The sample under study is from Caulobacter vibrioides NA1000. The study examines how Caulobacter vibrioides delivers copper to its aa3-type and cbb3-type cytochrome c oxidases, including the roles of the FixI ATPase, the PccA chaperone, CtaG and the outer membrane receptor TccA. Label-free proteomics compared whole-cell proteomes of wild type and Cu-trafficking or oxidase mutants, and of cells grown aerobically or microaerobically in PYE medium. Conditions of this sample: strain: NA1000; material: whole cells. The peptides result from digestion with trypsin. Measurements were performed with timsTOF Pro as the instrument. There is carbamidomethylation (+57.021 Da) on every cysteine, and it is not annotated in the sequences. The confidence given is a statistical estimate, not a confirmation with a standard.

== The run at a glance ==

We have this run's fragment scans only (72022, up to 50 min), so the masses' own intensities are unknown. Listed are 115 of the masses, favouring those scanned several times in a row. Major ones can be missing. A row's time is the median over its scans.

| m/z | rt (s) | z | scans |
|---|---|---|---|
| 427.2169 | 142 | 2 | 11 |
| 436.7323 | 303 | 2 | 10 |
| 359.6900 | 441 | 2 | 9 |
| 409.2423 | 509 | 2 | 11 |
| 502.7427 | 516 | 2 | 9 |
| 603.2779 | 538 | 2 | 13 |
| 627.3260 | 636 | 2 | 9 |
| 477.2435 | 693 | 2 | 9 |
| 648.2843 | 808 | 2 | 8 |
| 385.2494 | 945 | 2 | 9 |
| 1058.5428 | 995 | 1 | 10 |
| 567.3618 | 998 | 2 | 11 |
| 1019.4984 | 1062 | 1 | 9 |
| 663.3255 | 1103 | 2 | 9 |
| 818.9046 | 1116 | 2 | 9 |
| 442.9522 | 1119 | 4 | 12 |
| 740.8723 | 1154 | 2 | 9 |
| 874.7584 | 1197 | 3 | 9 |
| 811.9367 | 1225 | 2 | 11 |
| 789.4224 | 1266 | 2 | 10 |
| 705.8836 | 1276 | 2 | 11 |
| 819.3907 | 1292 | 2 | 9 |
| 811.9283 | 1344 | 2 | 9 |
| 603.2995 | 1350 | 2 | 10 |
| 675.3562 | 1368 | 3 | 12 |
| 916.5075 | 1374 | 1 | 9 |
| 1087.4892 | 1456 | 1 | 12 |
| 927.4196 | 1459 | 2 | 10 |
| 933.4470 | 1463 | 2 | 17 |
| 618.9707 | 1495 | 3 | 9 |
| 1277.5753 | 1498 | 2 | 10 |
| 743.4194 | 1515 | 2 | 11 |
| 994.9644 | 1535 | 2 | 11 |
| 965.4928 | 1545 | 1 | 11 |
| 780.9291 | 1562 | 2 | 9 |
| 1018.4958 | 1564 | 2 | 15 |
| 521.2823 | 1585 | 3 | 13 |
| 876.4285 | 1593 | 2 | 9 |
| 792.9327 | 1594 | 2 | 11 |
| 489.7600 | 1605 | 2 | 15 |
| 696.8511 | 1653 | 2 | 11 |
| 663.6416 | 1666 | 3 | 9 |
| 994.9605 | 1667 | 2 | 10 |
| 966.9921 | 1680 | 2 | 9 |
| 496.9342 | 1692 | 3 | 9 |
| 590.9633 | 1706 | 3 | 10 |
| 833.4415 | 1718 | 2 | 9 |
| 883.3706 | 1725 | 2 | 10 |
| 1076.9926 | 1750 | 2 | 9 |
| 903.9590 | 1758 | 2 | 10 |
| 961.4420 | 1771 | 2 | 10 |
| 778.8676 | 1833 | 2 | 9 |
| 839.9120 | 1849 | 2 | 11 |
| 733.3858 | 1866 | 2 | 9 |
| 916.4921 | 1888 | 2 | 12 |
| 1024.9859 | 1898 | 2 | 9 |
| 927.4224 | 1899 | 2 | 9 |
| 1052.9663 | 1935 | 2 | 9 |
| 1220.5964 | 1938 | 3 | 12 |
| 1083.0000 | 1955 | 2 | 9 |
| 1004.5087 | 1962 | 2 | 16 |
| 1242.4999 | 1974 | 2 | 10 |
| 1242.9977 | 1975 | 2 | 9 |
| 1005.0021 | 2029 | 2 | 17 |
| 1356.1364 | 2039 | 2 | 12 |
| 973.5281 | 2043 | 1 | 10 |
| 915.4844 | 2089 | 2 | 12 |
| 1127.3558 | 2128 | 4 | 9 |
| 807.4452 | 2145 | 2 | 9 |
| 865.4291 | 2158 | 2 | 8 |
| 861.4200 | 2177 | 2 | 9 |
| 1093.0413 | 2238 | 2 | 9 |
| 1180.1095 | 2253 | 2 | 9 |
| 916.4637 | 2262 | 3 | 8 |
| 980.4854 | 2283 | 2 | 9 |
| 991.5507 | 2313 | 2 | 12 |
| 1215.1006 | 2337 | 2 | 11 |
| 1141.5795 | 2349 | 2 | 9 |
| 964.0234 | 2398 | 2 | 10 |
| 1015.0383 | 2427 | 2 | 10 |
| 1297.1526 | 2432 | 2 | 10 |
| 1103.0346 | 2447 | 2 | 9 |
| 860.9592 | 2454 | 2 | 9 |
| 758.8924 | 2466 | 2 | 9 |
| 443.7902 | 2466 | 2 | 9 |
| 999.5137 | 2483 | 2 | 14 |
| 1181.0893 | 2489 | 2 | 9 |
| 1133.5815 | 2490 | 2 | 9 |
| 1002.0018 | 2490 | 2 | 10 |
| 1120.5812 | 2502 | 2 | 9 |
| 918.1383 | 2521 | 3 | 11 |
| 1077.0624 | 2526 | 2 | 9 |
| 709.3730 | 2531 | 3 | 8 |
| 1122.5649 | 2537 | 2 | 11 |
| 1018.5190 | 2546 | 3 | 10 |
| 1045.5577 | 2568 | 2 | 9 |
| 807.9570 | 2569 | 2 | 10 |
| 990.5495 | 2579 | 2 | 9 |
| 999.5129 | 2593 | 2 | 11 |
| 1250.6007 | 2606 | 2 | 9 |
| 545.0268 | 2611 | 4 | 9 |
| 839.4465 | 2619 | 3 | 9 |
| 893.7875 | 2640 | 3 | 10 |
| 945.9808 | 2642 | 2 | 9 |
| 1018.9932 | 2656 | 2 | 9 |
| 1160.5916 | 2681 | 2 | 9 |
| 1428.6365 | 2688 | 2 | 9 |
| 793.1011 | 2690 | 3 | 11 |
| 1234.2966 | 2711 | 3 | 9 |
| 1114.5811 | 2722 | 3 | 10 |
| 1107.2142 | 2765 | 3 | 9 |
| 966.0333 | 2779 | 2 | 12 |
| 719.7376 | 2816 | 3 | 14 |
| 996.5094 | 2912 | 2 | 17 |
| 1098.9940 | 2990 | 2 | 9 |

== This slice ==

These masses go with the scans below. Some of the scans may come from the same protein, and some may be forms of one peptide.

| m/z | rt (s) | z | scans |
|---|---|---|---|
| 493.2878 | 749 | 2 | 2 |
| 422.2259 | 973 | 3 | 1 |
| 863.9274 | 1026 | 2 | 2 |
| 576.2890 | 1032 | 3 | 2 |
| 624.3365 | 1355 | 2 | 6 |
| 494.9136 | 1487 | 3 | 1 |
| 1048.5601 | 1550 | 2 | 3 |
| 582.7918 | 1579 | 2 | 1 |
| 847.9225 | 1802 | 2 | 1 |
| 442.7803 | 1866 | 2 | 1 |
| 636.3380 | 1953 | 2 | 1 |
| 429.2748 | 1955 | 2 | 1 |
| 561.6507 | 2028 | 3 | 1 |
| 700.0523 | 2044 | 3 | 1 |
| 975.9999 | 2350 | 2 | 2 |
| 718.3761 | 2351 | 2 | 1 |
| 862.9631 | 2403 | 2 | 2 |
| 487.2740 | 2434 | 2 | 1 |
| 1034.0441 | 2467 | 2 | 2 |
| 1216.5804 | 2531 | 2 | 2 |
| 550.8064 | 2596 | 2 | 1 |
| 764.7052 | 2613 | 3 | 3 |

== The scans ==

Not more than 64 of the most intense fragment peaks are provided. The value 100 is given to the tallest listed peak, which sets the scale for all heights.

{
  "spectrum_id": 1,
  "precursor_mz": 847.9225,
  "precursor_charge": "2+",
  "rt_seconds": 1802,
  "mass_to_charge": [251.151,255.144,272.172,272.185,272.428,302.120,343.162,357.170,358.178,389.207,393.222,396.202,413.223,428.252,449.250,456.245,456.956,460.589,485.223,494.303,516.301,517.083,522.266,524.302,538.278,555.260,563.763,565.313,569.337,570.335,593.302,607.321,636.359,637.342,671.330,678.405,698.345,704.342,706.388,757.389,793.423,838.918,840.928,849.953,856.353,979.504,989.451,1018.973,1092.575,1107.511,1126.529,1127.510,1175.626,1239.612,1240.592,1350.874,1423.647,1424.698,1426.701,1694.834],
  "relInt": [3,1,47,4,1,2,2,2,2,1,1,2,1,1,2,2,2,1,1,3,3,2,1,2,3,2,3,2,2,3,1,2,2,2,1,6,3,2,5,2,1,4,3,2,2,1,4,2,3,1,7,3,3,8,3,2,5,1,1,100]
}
Top hit: AIDGVLHSGEITDDPR
Probability: 99%
Protein: Carbon-nitrogen hydrolase (CCNA_03058, A0A0H3CAM9)
Peak assignments: 255.144: y2-NH3, 272.172: y2, 357.170: b4, 428.252: a5, 456.245: b5, 563.763: y10 2+, 569.337: b6, 698.345: y13 2+, 706.388: b7, 793.423: b8, 838.918: precursor-H2O 2+, 979.504: b10, 989.451: y9, 1092.575: b11, 1126.529: y10, 1175.626: b12-H2O, 1239.612: y11, 1423.647: b14, 1694.834: precursor

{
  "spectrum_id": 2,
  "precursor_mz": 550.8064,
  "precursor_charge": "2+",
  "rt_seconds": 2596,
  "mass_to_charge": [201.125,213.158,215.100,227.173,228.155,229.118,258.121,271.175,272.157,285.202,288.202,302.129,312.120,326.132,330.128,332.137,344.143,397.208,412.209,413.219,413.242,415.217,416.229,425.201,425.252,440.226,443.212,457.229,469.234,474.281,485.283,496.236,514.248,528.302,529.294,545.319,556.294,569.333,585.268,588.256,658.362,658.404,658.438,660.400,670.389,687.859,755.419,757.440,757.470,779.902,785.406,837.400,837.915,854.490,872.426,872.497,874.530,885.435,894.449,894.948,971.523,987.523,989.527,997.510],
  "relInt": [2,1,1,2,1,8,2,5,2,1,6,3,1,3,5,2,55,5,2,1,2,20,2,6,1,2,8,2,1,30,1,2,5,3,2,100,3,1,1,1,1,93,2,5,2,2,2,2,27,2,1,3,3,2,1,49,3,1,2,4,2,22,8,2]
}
Top hit: LDDVIAWLR
Probability: 99%
Protein: Esterase lipase family protein FzeB (fzeB, A0A0H3CDE1)
Peak assignments: 201.125: a2, 213.158: VI internal, 215.100: DV internal, 229.118: b2, 258.121: AW internal, 271.175: y2-NH3, 288.202: y2, 326.132: b3-H2O, 330.128: DDV internal, 344.143: b3, 415.217: a4, 425.201: b4-H2O, 443.212: b4, 474.281: y3, 528.302: a5, 545.319: y4, 556.294: b5, 658.404: y5, 757.470: y6, 854.490: y7-H2O, 872.497: y7, 987.523: y8

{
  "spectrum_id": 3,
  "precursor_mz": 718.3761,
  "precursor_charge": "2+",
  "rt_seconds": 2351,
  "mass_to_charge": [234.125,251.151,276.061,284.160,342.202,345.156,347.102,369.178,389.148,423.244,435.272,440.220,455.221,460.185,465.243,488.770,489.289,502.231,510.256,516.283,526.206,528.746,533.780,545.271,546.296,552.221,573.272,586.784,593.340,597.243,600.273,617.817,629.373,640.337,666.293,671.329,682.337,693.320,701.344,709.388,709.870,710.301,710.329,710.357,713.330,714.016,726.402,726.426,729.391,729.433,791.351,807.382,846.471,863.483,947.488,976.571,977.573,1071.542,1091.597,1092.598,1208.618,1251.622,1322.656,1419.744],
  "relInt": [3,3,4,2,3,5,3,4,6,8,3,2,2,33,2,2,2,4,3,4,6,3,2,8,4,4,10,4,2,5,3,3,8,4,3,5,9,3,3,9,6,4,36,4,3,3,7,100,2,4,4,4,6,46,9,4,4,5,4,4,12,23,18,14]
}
Top hit: IACDIHPLNNLR
Probability: 99%
Protein: Maleylpyruvate isomerase (CCNA_03683, A0A0H3CFM6)
Peak assignments: 251.151: IH internal, 345.156: b3, 347.102: ACD internal, 389.148: CDI internal, 460.185: b4, 516.283: y4, 526.206: CDIH internal, 545.271: a5, 546.296: y9 2+, 573.272: b5, 629.373: y5, 682.337: a6, 709.870: precursor-NH3 2+, 710.329: b6, 726.426: y6, 807.382: b7, 863.483: y7, 976.571: y8, 1091.597: y9, 1092.598: y9 isotope, 1251.622: y10, 1322.656: y11

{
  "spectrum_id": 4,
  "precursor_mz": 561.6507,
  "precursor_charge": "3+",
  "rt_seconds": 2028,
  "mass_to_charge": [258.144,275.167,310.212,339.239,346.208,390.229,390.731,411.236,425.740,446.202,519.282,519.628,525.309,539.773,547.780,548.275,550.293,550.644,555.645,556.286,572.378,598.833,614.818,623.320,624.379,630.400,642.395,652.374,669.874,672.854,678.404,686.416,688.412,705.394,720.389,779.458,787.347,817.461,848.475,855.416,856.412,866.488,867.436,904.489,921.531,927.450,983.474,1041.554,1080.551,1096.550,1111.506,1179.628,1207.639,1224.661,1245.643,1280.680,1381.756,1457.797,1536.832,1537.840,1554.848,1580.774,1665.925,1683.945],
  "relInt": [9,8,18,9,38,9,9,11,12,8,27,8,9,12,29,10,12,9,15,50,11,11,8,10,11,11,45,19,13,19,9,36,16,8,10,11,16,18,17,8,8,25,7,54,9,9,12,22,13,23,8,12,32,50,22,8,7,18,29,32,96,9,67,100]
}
Top hit: KPLVFGHSMGGLIAQK
Probability: 99%
Protein: Esterase lipase family protein FzeB (fzeB, A0A0H3CDE1)
Peak assignments: 258.144: y2-NH3, 275.167: y2, 310.212: PLV internal, 339.239: b3, 346.208: y3, 390.229: b7 2+, 547.780: b11-NH3 2+, 555.645: precursor-H2O 3+, 556.286: b11 2+, 572.378: y5, 614.818: y12-NH3 2+, 623.320: y12 2+, 624.379: b6-H2O, 642.395: b6, 672.854: y13 2+, 686.416: y7, 720.389: y14-H2O 2+, 779.458: b7, 817.461: y8, 848.475: b8-H2O, 866.488: b8, 904.489: y9, 1041.554: y10, 1080.551: y11-H2O, 1207.639: b12-NH3, 1224.661: b12, 1245.643: y12, 1457.797: y14, 1536.832: b15, 1537.840: y15-NH3, 1554.848: y15

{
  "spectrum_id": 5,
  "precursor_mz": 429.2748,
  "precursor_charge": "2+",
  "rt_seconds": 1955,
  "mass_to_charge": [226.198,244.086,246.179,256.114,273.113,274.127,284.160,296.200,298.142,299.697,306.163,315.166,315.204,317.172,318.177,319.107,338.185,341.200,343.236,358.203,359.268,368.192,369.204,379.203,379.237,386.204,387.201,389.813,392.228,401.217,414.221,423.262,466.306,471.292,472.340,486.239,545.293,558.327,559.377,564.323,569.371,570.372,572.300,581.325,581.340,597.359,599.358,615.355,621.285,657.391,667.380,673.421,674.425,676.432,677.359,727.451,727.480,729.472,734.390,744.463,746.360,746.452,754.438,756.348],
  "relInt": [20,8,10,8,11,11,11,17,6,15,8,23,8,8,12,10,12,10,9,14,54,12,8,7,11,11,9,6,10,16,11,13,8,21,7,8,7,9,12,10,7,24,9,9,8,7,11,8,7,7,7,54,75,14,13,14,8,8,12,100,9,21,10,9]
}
Top hit: LANSILVK
Probability: 99%
Protein: Enolase (eno, B8GW68)
Peak assignments: 246.179: y2, 315.166: NSI internal, 359.268: y3, 368.192: b4-H2O, 386.204: b4, 472.340: y4, 559.377: y5, 673.421: y6, 744.463: y7

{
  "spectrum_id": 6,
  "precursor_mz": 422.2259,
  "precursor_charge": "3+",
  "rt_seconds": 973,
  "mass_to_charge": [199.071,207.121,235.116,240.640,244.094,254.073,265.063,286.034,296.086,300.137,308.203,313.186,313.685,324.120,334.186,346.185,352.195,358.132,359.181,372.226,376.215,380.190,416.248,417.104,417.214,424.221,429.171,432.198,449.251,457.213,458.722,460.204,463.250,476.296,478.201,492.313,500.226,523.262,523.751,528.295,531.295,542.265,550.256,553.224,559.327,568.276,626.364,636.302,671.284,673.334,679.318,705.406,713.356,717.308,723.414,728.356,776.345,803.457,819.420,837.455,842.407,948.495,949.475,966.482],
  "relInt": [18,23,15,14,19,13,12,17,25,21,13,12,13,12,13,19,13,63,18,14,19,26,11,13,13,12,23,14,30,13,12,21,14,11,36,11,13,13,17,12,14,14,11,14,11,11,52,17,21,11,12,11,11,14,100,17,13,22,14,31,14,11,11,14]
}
Top hit: LANENPHLTQK
Probability: 99%
Protein: Integration host factor subunit beta (ihfB, B8H6A5)
Peak assignments: 313.685: y5 2+, 334.186: HLT-H2O internal, 352.195: HLT internal, 376.215: y3, 429.171: ANEN internal, 449.251: PHLT internal, 478.201: ENPH internal, 542.265: b5, 626.364: y5, 705.406: y6-H2O, 723.414: y6, 837.455: y7, 948.495: y8-H2O, 949.475: y8-NH3, 966.482: y8

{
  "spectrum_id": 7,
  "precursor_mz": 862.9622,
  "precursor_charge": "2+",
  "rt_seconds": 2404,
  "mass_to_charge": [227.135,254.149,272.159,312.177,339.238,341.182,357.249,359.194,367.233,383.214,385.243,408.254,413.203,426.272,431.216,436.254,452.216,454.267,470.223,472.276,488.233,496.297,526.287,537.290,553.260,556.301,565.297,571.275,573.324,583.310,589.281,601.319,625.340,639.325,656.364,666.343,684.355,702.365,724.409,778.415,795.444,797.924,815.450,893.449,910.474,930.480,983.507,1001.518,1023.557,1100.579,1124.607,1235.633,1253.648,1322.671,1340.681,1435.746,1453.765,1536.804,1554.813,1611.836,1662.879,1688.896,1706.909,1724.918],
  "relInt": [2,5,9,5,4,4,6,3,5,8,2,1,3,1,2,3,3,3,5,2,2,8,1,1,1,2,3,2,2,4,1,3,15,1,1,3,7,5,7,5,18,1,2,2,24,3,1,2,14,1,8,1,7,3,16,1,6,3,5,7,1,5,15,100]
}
Top hit: IGTLSETIDAVELAHR
Probability: 99%
Protein: Enolase (eno, B8GW68)
Peak assignments: 254.149: b3-H2O, 272.159: b3, 312.177: y2, 357.249: a4, 359.194: GTLS internal, 367.233: b4-H2O, 383.214: y3, 385.243: b4, 431.216: TLSE internal, 454.267: b5-H2O, 472.276: b5, 496.297: y4, 573.324: a6, 583.310: b6-H2O, 601.319: b6, 625.340: y5, 684.355: b7-H2O, 702.365: b7, 724.409: y6, 778.415: y7-NH3, 795.444: y7, 815.450: b8, 893.449: y8-NH3, 910.474: y8, 930.480: b9, 983.507: b10-H2O, 1001.518: b10, 1023.557: y9, 1100.579: b11, 1124.607: y10, 1235.633: y11-H2O, 1253.648: y11, 1322.671: y12-H2O, 1340.681: y12, 1435.746: y13-H2O, 1453.765: y13, 1536.804: y14-H2O, 1554.813: y14, 1611.836: y15, 1724.918: precursor

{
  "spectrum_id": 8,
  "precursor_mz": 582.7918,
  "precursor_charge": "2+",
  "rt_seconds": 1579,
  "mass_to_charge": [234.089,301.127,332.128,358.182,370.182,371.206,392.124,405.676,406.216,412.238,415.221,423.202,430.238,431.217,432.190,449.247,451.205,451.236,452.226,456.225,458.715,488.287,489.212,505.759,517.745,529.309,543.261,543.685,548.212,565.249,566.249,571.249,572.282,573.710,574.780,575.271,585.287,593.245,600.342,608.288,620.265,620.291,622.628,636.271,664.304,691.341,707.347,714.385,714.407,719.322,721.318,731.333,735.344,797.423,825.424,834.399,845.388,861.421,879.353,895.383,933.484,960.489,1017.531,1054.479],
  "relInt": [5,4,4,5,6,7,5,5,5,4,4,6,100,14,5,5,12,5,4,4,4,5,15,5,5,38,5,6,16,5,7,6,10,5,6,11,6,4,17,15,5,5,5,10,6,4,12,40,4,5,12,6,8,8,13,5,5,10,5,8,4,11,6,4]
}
Top hit: FGVM[Oxidation]NAVPASR
Probability: 99%
Protein: Esterase lipase family protein FzeB (fzeB, A0A0H3CDE1)
Peak assignments: 423.202: a4, 430.238: y4, 431.217: y8 2+, 432.190: VM[Oxidation]NA internal, 451.205: b4, 529.309: y5, 548.212: b5-NH3, 565.249: b5, 572.282: b6-CH4SO, 600.342: y6, 636.271: b6, 707.347: a7, 714.385: y7, 735.344: b7, 797.423: y8-CH4SO, 861.421: y8, 960.489: y9

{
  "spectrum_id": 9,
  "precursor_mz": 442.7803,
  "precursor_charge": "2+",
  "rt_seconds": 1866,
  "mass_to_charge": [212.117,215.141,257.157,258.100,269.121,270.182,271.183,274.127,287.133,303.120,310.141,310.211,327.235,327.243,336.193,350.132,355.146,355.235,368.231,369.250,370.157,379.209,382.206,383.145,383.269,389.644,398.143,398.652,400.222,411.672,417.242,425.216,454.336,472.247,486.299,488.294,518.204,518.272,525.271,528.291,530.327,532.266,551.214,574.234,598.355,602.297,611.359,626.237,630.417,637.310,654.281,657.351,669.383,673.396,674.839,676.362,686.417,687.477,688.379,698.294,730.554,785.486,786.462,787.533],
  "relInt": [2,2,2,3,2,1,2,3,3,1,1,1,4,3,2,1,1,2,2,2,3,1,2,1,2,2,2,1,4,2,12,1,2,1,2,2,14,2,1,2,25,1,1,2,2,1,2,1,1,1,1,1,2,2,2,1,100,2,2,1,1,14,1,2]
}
Top hit: VVGVILER
Probability: 98%
Protein: Integration host factor subunit beta (ihfB, B8H6A5)
Peak assignments: 257.157: y4-NH3 2+, 270.182: GVI internal, 287.133: y2-NH3, 355.235: b4, 369.250: VGVI internal, 400.222: y3-NH3, 417.242: y3, 530.327: y4, 686.417: y6, 785.486: y7

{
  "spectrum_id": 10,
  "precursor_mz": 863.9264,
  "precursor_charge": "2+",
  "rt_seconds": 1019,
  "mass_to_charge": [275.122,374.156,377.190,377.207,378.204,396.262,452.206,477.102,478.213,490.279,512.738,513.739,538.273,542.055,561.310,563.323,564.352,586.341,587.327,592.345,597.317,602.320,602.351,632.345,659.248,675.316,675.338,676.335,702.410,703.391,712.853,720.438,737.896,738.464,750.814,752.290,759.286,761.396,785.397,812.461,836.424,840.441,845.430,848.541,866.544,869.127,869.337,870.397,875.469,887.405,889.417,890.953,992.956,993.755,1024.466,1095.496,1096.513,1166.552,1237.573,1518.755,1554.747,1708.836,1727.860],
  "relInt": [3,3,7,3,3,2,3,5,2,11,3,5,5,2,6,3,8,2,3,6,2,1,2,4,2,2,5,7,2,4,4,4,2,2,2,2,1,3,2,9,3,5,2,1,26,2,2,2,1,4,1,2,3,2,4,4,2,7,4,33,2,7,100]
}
Top hit: AHPAIAAAHPDHHPER
Probability: 99%
Protein: Maleylpyruvate isomerase (CCNA_03683, A0A0H3CFM6)
Peak assignments: 377.190: b4, 490.279: b5, 512.738: y8 2+, 538.273: y4, 561.310: b6, 632.345: b7, 675.338: y5, 703.391: b8, 840.441: b9, 870.397: y7-NH3, 887.405: y7, 1024.466: y8, 1095.496: y9, 1166.552: y10, 1237.573: y11, 1518.755: y14

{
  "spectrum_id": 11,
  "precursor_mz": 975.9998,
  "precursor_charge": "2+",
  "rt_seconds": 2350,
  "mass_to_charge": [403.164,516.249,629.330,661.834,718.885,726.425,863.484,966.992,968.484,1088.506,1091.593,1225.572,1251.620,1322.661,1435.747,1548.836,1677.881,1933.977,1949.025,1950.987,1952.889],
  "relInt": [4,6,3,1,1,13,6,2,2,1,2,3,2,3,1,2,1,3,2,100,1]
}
Relative to scan 3, the neutral mass is about 515.25 Da heavier. Recurring here: scan 3's y6, y7, y9, y10 and y11. Shifted by that mass: that scan's b5 to 1088.506 (b10 here), b6 to 1225.572 (b11 here).
Top hit: AMAEIIACDIHPLNNLR
Probability: 99%
Protein: Maleylpyruvate isomerase (CCNA_03683, A0A0H3CFM6)
Peak assignments: 403.164: b4, 516.249: b5, 629.330: b6, 661.834: y11 2+, 726.425: y6, 863.484: y7, 966.992: precursor-H2O 2+, 1088.506: b10, 1091.593: y9, 1225.572: b11, 1251.620: y10, 1322.661: y11, 1435.747: y12, 1548.836: y13, 1677.881: y14, 1950.987: precursor

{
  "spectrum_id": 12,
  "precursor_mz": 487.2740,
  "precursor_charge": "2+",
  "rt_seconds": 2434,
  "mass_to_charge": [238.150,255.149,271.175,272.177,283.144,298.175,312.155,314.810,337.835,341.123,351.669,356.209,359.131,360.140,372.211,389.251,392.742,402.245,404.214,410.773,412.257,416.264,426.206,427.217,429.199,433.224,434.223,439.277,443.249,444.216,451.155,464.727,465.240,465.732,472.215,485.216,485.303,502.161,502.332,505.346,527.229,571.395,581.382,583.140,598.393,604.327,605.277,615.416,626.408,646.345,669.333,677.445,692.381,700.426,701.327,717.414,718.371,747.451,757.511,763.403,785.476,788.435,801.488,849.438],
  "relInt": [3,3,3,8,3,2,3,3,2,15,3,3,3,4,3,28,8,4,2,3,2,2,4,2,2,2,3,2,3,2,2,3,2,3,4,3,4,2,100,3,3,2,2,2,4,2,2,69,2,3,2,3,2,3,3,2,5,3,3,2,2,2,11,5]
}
Top hit: GDWILTLR
Probability: 99%
Protein: Glycosyltransferase involved in cell wall biogenesis (CCNA_01392, A0A0H3C6E9)
Peak assignments: 271.175: y2-NH3, 341.123: b3-H2O, 359.131: b3, 389.251: y3, 392.742: y6-NH3 2+, 472.215: b4, 485.303: y4-NH3, 502.332: y4, 598.393: y5-NH3, 615.416: y5, 801.488: y6

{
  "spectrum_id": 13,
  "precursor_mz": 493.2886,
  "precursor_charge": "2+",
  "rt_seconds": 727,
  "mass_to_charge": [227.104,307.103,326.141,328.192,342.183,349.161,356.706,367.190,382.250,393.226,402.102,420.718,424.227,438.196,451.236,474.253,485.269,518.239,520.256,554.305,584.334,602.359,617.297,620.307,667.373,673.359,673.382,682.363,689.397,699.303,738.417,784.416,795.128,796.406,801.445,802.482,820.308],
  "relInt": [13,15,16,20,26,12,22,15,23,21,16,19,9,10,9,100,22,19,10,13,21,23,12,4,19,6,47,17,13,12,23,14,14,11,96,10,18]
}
Top hit: ALQAKPETK
Probability: 99%
Protein: Esterase lipase family protein FzeB (fzeB, A0A0H3CDE1)
Peak assignments: 227.104: PE internal, 328.192: y6-H2O 2+, 474.253: y4, 584.334: y5-H2O, 602.359: y5, 673.382: y6, 738.417: b7, 784.416: y7-NH3, 801.445: y7

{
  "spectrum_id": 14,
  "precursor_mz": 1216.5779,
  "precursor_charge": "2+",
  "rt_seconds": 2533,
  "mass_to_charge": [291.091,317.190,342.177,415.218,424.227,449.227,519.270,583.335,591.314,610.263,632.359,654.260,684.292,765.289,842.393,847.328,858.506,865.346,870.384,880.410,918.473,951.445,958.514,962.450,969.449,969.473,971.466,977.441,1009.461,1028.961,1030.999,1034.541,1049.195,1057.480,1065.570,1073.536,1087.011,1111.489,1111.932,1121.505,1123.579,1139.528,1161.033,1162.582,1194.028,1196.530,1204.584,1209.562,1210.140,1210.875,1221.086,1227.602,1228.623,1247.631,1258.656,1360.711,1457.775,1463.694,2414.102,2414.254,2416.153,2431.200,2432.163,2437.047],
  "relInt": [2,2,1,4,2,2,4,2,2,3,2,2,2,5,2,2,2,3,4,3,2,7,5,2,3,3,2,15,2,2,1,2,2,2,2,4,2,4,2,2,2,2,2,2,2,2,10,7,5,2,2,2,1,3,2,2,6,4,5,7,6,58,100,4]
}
Top hit: LTAEYYEVSTAMDGPTALAMAAR
Probability: 90%
Protein: Response regulator PleD (pleD, B8GZM2)
Peak assignments: 317.190: y3, 415.218: b4, 519.270: y5, 632.359: y6, 842.393: a7, 870.384: b7, 951.445: b8-H2O, 958.514: y10, 969.449: b8, 1009.461: y19 2+, 1073.536: y11, 1139.528: b10-H2O, 1204.584: y12, 1463.694: y15

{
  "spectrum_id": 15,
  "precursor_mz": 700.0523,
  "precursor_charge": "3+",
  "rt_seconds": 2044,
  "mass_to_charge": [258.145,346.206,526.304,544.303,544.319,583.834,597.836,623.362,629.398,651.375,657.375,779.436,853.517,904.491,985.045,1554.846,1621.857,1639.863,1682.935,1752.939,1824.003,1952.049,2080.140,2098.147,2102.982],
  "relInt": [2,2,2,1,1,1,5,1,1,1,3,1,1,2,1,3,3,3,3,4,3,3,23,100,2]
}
Relative to scan 4, the neutral mass is about 415.20 Da heavier. Recurring here: scan 4's y3, y9 and y15. Moved by the same mass, divided by the ion's charge: scan 4's b7 2+ to 597.836 (b11 2+ here), b12 to 1639.863 (b16 here), b15 to 1952.049 (b19 here).
Top hit: ETGKKPLVFGHSMGGLIAQK
Probability: 99%
Protein: Esterase lipase family protein FzeB (fzeB, A0A0H3CDE1)
Peak assignments: 258.145: y2-NH3, 346.206: y3, 526.304: b5-H2O, 544.303: b5, 597.836: b11 2+, 623.362: b6-H2O, 629.398: y6, 853.517: b8, 904.491: y9, 985.045: y19 2+, 1554.846: y15, 1621.857: b16-H2O, 1639.863: b16, 1682.935: y16, 1752.939: b17, 1824.003: b18, 1952.049: b19, 2098.147: precursor

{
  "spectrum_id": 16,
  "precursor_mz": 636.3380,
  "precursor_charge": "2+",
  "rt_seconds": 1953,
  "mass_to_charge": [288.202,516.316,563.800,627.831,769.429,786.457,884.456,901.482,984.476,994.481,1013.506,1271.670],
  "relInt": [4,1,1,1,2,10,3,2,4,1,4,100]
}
Top hit: GALEDGGRVELR
Probability: 90%
Protein: Integration host factor subunit beta (ihfB, B8H6A5)
Peak assignments: 288.202: y2, 516.316: y4, 563.800: y10-NH3 2+, 627.831: precursor-NH3 2+, 769.429: y7-NH3, 786.457: y7, 884.456: y8-NH3, 901.482: y8, 984.476: b10, 1013.506: y9-NH3, 1271.670: precursor

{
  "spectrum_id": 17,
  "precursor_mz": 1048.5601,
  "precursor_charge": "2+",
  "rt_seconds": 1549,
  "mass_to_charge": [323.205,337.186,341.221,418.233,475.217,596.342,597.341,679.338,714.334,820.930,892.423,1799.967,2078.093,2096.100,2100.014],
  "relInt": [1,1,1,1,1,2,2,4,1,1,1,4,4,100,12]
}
Top hit: APEPAAAAPEPVKAAEPASPPK
Probability: 60%
Next best: another sequence or form, probability 40%
Protein: Esterase lipase family protein FzeB (fzeB, A0A0H3CDE1), if the peptide is right
Peak assignments: 323.205: y3-H2O, 341.221: y3, 596.342: y6, 679.338: b8, 2096.100: precursor

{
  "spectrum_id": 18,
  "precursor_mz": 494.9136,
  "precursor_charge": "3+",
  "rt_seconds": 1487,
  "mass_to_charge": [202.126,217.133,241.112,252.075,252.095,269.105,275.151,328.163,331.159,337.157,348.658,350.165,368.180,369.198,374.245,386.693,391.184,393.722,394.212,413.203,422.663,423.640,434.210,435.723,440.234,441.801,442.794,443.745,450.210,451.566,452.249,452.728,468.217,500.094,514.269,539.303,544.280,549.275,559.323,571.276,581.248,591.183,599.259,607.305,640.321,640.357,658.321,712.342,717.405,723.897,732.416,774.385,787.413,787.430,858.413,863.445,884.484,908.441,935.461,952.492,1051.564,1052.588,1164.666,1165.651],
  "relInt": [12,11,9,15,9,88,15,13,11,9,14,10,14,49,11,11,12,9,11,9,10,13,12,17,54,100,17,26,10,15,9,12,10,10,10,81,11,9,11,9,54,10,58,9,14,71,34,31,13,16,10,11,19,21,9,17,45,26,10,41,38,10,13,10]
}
Top hit: MHVSGSPFTVAHGR
Probability: 99%
Protein: Response regulator PleD (pleD, B8GZM2)
Peak assignments: 241.112: a2, 269.105: b2, 331.159: VSGS internal, 348.658: b7 2+, 350.165: b3-H2O, 368.180: b3, 369.198: y3, 394.212: y7 2+, 440.234: y4, 539.303: y5, 549.275: y11-H2O 2+, 581.248: b6-H2O, 599.259: b6, 640.357: y6, 787.413: y7, 884.484: y8

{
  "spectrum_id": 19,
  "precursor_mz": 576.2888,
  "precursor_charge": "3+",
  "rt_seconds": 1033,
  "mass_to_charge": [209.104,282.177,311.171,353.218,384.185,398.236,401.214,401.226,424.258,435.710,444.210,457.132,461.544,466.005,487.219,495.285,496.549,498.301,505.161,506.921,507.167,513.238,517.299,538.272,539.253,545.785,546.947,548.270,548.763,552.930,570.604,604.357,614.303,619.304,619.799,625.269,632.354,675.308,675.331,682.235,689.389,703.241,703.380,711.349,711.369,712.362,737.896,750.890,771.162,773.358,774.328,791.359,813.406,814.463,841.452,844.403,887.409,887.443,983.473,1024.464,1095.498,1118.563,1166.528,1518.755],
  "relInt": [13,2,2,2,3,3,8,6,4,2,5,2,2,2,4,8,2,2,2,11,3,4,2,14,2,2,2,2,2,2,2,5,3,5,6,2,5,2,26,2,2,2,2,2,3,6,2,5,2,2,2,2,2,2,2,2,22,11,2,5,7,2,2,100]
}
The same neutral mass as scan 10, at another charge and at about the same time. Recurring here: scan 10's b8, y4, y5, y7, y8, y9, y10 and y14.
Top hit: AHPAIAAAHPDHHPER
Probability: 99%
Protein: Maleylpyruvate isomerase (CCNA_03683, A0A0H3CFM6)
Peak assignments: 209.104: b2, 353.218: PAIA internal, 384.185: y3-NH3, 401.214: y3, 424.258: PAIAA internal, 444.210: y7 2+, 506.921: y14 3+, 538.272: y4, 539.253: y9-H2O 2+, 570.604: precursor-NH3 3+, 604.357: a7, 619.304: y11 2+, 632.354: b7, 675.331: y5, 703.380: b8, 711.349: y13 2+, 712.362: b14 2+, 750.890: y14-H2O 2+, 887.409: y7, 1024.464: y8, 1095.498: y9, 1166.528: y10, 1518.755: y14

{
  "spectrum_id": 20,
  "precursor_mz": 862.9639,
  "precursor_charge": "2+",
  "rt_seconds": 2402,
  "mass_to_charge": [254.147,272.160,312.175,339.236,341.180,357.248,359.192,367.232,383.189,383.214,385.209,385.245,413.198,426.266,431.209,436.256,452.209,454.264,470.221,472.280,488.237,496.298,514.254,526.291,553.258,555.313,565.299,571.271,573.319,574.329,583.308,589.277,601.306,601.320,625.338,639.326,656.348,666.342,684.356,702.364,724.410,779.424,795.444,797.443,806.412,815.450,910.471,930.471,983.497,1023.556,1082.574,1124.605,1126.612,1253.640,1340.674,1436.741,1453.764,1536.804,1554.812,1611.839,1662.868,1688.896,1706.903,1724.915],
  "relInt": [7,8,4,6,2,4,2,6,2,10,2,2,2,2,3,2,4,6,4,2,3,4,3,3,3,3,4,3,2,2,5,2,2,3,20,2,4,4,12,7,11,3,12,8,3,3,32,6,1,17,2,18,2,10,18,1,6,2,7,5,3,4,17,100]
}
The same precursor as scan 7 and at about the same time. Recurring here: scan 7's y8, y9, y10, y11, y12, y13, y14 and y15.
Top hit: IGTLSETIDAVELAHR
Probability: 99%
Protein: Enolase (eno, B8GW68)
Peak assignments: 254.147: b3-H2O, 272.160: b3, 312.175: y2, 357.248: a4, 359.192: GTLS internal, 367.232: b4-H2O, 383.214: y3, 385.245: b4, 454.264: b5-H2O, 472.280: b5, 496.298: y4, 573.319: a6, 583.308: b6-H2O, 601.320: b6, 625.338: y5, 684.356: b7-H2O, 702.364: b7, 724.410: y6, 795.444: y7, 797.443: b8-H2O, 806.412: y15 2+, 815.450: b8, 910.471: y8, 930.471: b9, 983.497: b10-H2O, 1023.556: y9, 1082.574: b11-H2O, 1124.605: y10, 1253.640: y11, 1340.674: y12, 1436.741: y13-NH3, 1453.764: y13, 1536.804: y14-H2O, 1554.812: y14, 1611.839: y15, 1724.915: precursor

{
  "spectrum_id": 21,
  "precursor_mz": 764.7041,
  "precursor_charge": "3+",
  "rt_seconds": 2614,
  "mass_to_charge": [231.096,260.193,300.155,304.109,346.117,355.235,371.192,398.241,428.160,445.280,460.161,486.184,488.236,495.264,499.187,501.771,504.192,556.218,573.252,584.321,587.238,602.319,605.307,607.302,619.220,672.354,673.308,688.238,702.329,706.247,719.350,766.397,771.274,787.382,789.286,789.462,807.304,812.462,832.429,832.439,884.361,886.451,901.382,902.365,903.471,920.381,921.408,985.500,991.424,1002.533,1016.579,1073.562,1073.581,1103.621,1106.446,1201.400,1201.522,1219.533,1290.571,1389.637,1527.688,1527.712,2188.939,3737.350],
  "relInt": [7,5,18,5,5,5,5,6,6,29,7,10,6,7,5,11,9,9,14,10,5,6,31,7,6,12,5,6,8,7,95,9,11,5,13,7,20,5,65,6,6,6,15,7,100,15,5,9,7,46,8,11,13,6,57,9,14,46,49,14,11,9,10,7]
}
Top hit: SGETEDSTIADLAVALNCGQIK
Probability: 99%
Protein: Enolase (eno, B8GW68)
Peak assignments: 231.096: ET internal, 260.193: y2, 300.155: IAD internal, 346.117: CGQ internal, 355.235: LAVA internal, 371.192: ADLA internal, 398.241: VALN internal, 445.280: y4, 460.161: NCGQ internal, 486.184: b5-H2O, 501.771: y9 2+, 504.192: b5, 605.307: y5, 619.220: b6, 688.238: b7-H2O, 702.329: y6-NH3, 706.247: b7, 719.350: y6, 789.286: b8-H2O, 807.304: b8, 832.439: y7, 886.451: y8-NH3, 902.365: b9-H2O, 903.471: y8, 920.381: b9, 985.500: y9-NH3, 991.424: b10, 1002.533: y9, 1073.581: y10, 1106.446: b11, 1201.522: b12-H2O, 1219.533: b12, 1290.571: b13, 1389.637: b14

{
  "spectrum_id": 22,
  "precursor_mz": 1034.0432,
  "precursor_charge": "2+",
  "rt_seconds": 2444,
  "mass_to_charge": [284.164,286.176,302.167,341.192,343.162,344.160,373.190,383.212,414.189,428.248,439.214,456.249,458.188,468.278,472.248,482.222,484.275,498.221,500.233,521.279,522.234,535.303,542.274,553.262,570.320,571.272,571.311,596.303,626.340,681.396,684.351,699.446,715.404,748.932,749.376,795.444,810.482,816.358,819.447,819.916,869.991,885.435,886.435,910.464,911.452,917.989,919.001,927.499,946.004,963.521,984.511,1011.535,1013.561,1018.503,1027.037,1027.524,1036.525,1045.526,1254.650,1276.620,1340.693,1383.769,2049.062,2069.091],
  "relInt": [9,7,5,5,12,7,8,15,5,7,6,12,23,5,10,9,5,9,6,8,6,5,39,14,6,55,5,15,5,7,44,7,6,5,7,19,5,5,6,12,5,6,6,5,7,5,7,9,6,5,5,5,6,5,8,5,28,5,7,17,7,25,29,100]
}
Top hit: VNQ[Deamidated]IGTLSETIDAVELAHR
Probability: 45%
Next best: VN[Deamidated]QIGTLSETIDAVELAHR, probability 35%; another sequence or form, probability 20%
Too few site-determining ions to place the modification firmly.
Protein: Enolase (eno, B8GW68), if the peptide is right
Peak assignments for the leading candidate: 343.162: b3, 383.212: y3, 439.214: b4-NH3, 456.249: b4, 596.303: b6-H2O, 795.444: y7, 910.464: y8, 927.499: y17 2+, 984.511: y18 2+, 1340.693: y12

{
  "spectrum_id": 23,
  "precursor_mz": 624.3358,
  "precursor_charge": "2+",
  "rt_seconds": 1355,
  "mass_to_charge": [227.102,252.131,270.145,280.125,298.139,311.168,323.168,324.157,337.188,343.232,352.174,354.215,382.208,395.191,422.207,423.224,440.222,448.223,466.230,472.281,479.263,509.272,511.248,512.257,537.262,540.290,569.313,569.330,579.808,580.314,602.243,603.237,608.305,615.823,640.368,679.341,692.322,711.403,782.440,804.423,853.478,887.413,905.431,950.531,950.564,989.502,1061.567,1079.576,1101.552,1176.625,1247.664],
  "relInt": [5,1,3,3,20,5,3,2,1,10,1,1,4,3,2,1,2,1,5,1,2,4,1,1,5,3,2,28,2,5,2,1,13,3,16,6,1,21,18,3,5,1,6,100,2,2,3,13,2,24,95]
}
Top hit: APEPAAAAPEPVK
Probability: 99%
Protein: Esterase lipase family protein FzeB (fzeB, A0A0H3CDE1)
Peak assignments: 227.102: PE internal, 270.145: a3, 280.125: b3-H2O, 298.139: b3, 324.157: PEP internal, 343.232: y3, 382.208: PAAAA internal, 395.191: b4, 423.224: PEPV internal, 448.223: b5-H2O, 466.230: b5, 472.281: y4, 479.263: PAAAAP internal, 509.272: a6, 537.262: b6, 540.290: y11 2+, 569.330: y5, 579.808: y12-H2O 2+, 608.305: b7, 615.823: precursor-NH3 2+, 640.368: y6, 679.341: b8, 711.403: y7, 782.440: y8, 853.478: y9, 887.413: b10-H2O, 905.431: b10, 950.531: y10, 1061.567: y11-H2O, 1079.576: y11, 1101.552: b12, 1176.625: y12, 1247.664: precursor

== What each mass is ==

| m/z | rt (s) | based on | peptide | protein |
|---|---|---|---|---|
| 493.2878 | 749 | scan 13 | ALQAKPETK | fzeB |
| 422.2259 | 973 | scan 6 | LANENPHLTQK | ihfB |
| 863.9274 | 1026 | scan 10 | AHPAIAAAHPDHHPER | Maleylpyruvate isomerase (A0A0H3CFM6) |
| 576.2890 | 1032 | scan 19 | AHPAIAAAHPDHHPER | Maleylpyruvate isomerase (A0A0H3CFM6) |
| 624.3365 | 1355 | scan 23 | APEPAAAAPEPVK | fzeB |
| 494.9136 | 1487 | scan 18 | MHVSGSPFTVAHGR | pleD |
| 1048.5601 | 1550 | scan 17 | APEPAAAAPEPVKAAEPASPPK (uncertain) | fzeB, if the peptide is right |
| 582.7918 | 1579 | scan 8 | FGVM[Oxidation]NAVPASR | fzeB |
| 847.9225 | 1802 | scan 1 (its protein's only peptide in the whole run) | AIDGVLHSGEITDDPR | Carbon-nitrogen hydrolase (A0A0H3CAM9) (rests on one peptide) |
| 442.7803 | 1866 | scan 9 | VVGVILER | ihfB |
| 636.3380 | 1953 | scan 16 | GALEDGGRVELR | ihfB |
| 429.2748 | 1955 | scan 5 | LANSILVK | eno |
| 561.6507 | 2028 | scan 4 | KPLVFGHSMGGLIAQK | fzeB |
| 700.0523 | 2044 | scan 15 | ETGKKPLVFGHSMGGLIAQK | fzeB |
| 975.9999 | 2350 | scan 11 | AMAEIIACDIHPLNNLR | Maleylpyruvate isomerase (A0A0H3CFM6) |
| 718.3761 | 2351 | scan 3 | IACDIHPLNNLR | Maleylpyruvate isomerase (A0A0H3CFM6) |
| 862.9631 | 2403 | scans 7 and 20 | IGTLSETIDAVELAHR | eno |
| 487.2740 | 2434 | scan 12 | GDWILTLR | Glycosyltransferase involved in cell wall biogenesis (A0A0H3C6E9) |
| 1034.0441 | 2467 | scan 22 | VNQ[Deamidated]IGTLSETIDAVELAHR (only a guess) | eno, if the peptide is right |
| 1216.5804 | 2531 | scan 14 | LTAEYYEVSTAMDGPTALAMAAR | pleD |
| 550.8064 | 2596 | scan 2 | LDDVIAWLR | fzeB |
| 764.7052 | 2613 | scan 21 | SGETEDSTIADLAVALNCGQIK | eno |

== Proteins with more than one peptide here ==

- Scans 2, 4, 8, 13, 15 and 23: 6 peptides of Esterase lipase family protein FzeB (fzeB, A0A0H3CDE1). These scans cover residues 73-92, 129-137, 148-158, 247-255 and 283-295 of its 438 residues. Scan 17 may belong here too.
- Scans 3, 10, 11 and 19: 3 peptides of Maleylpyruvate isomerase (CCNA_03683, A0A0H3CFM6). These scans cover residues 96-112 and 195-210 of its 210 residues.
- Scans 5, 7, 20 and 21: 3 peptides of Enolase (eno, B8GW68). These scans cover residues 330-337, 341-356 and 367-388 of its 426 residues. Scan 22 may belong here too.
- Scans 6, 9 and 16: 3 peptides of Integration host factor subunit beta (ihfB, B8H6A5). These scans cover residues 10-20, 25-32 and 35-46 of its 96 residues.
- Scans 14 and 18: 2 peptides of Response regulator PleD (pleD, B8GZM2). These scans cover residues 22-44 and 393-406 of its 454 residues.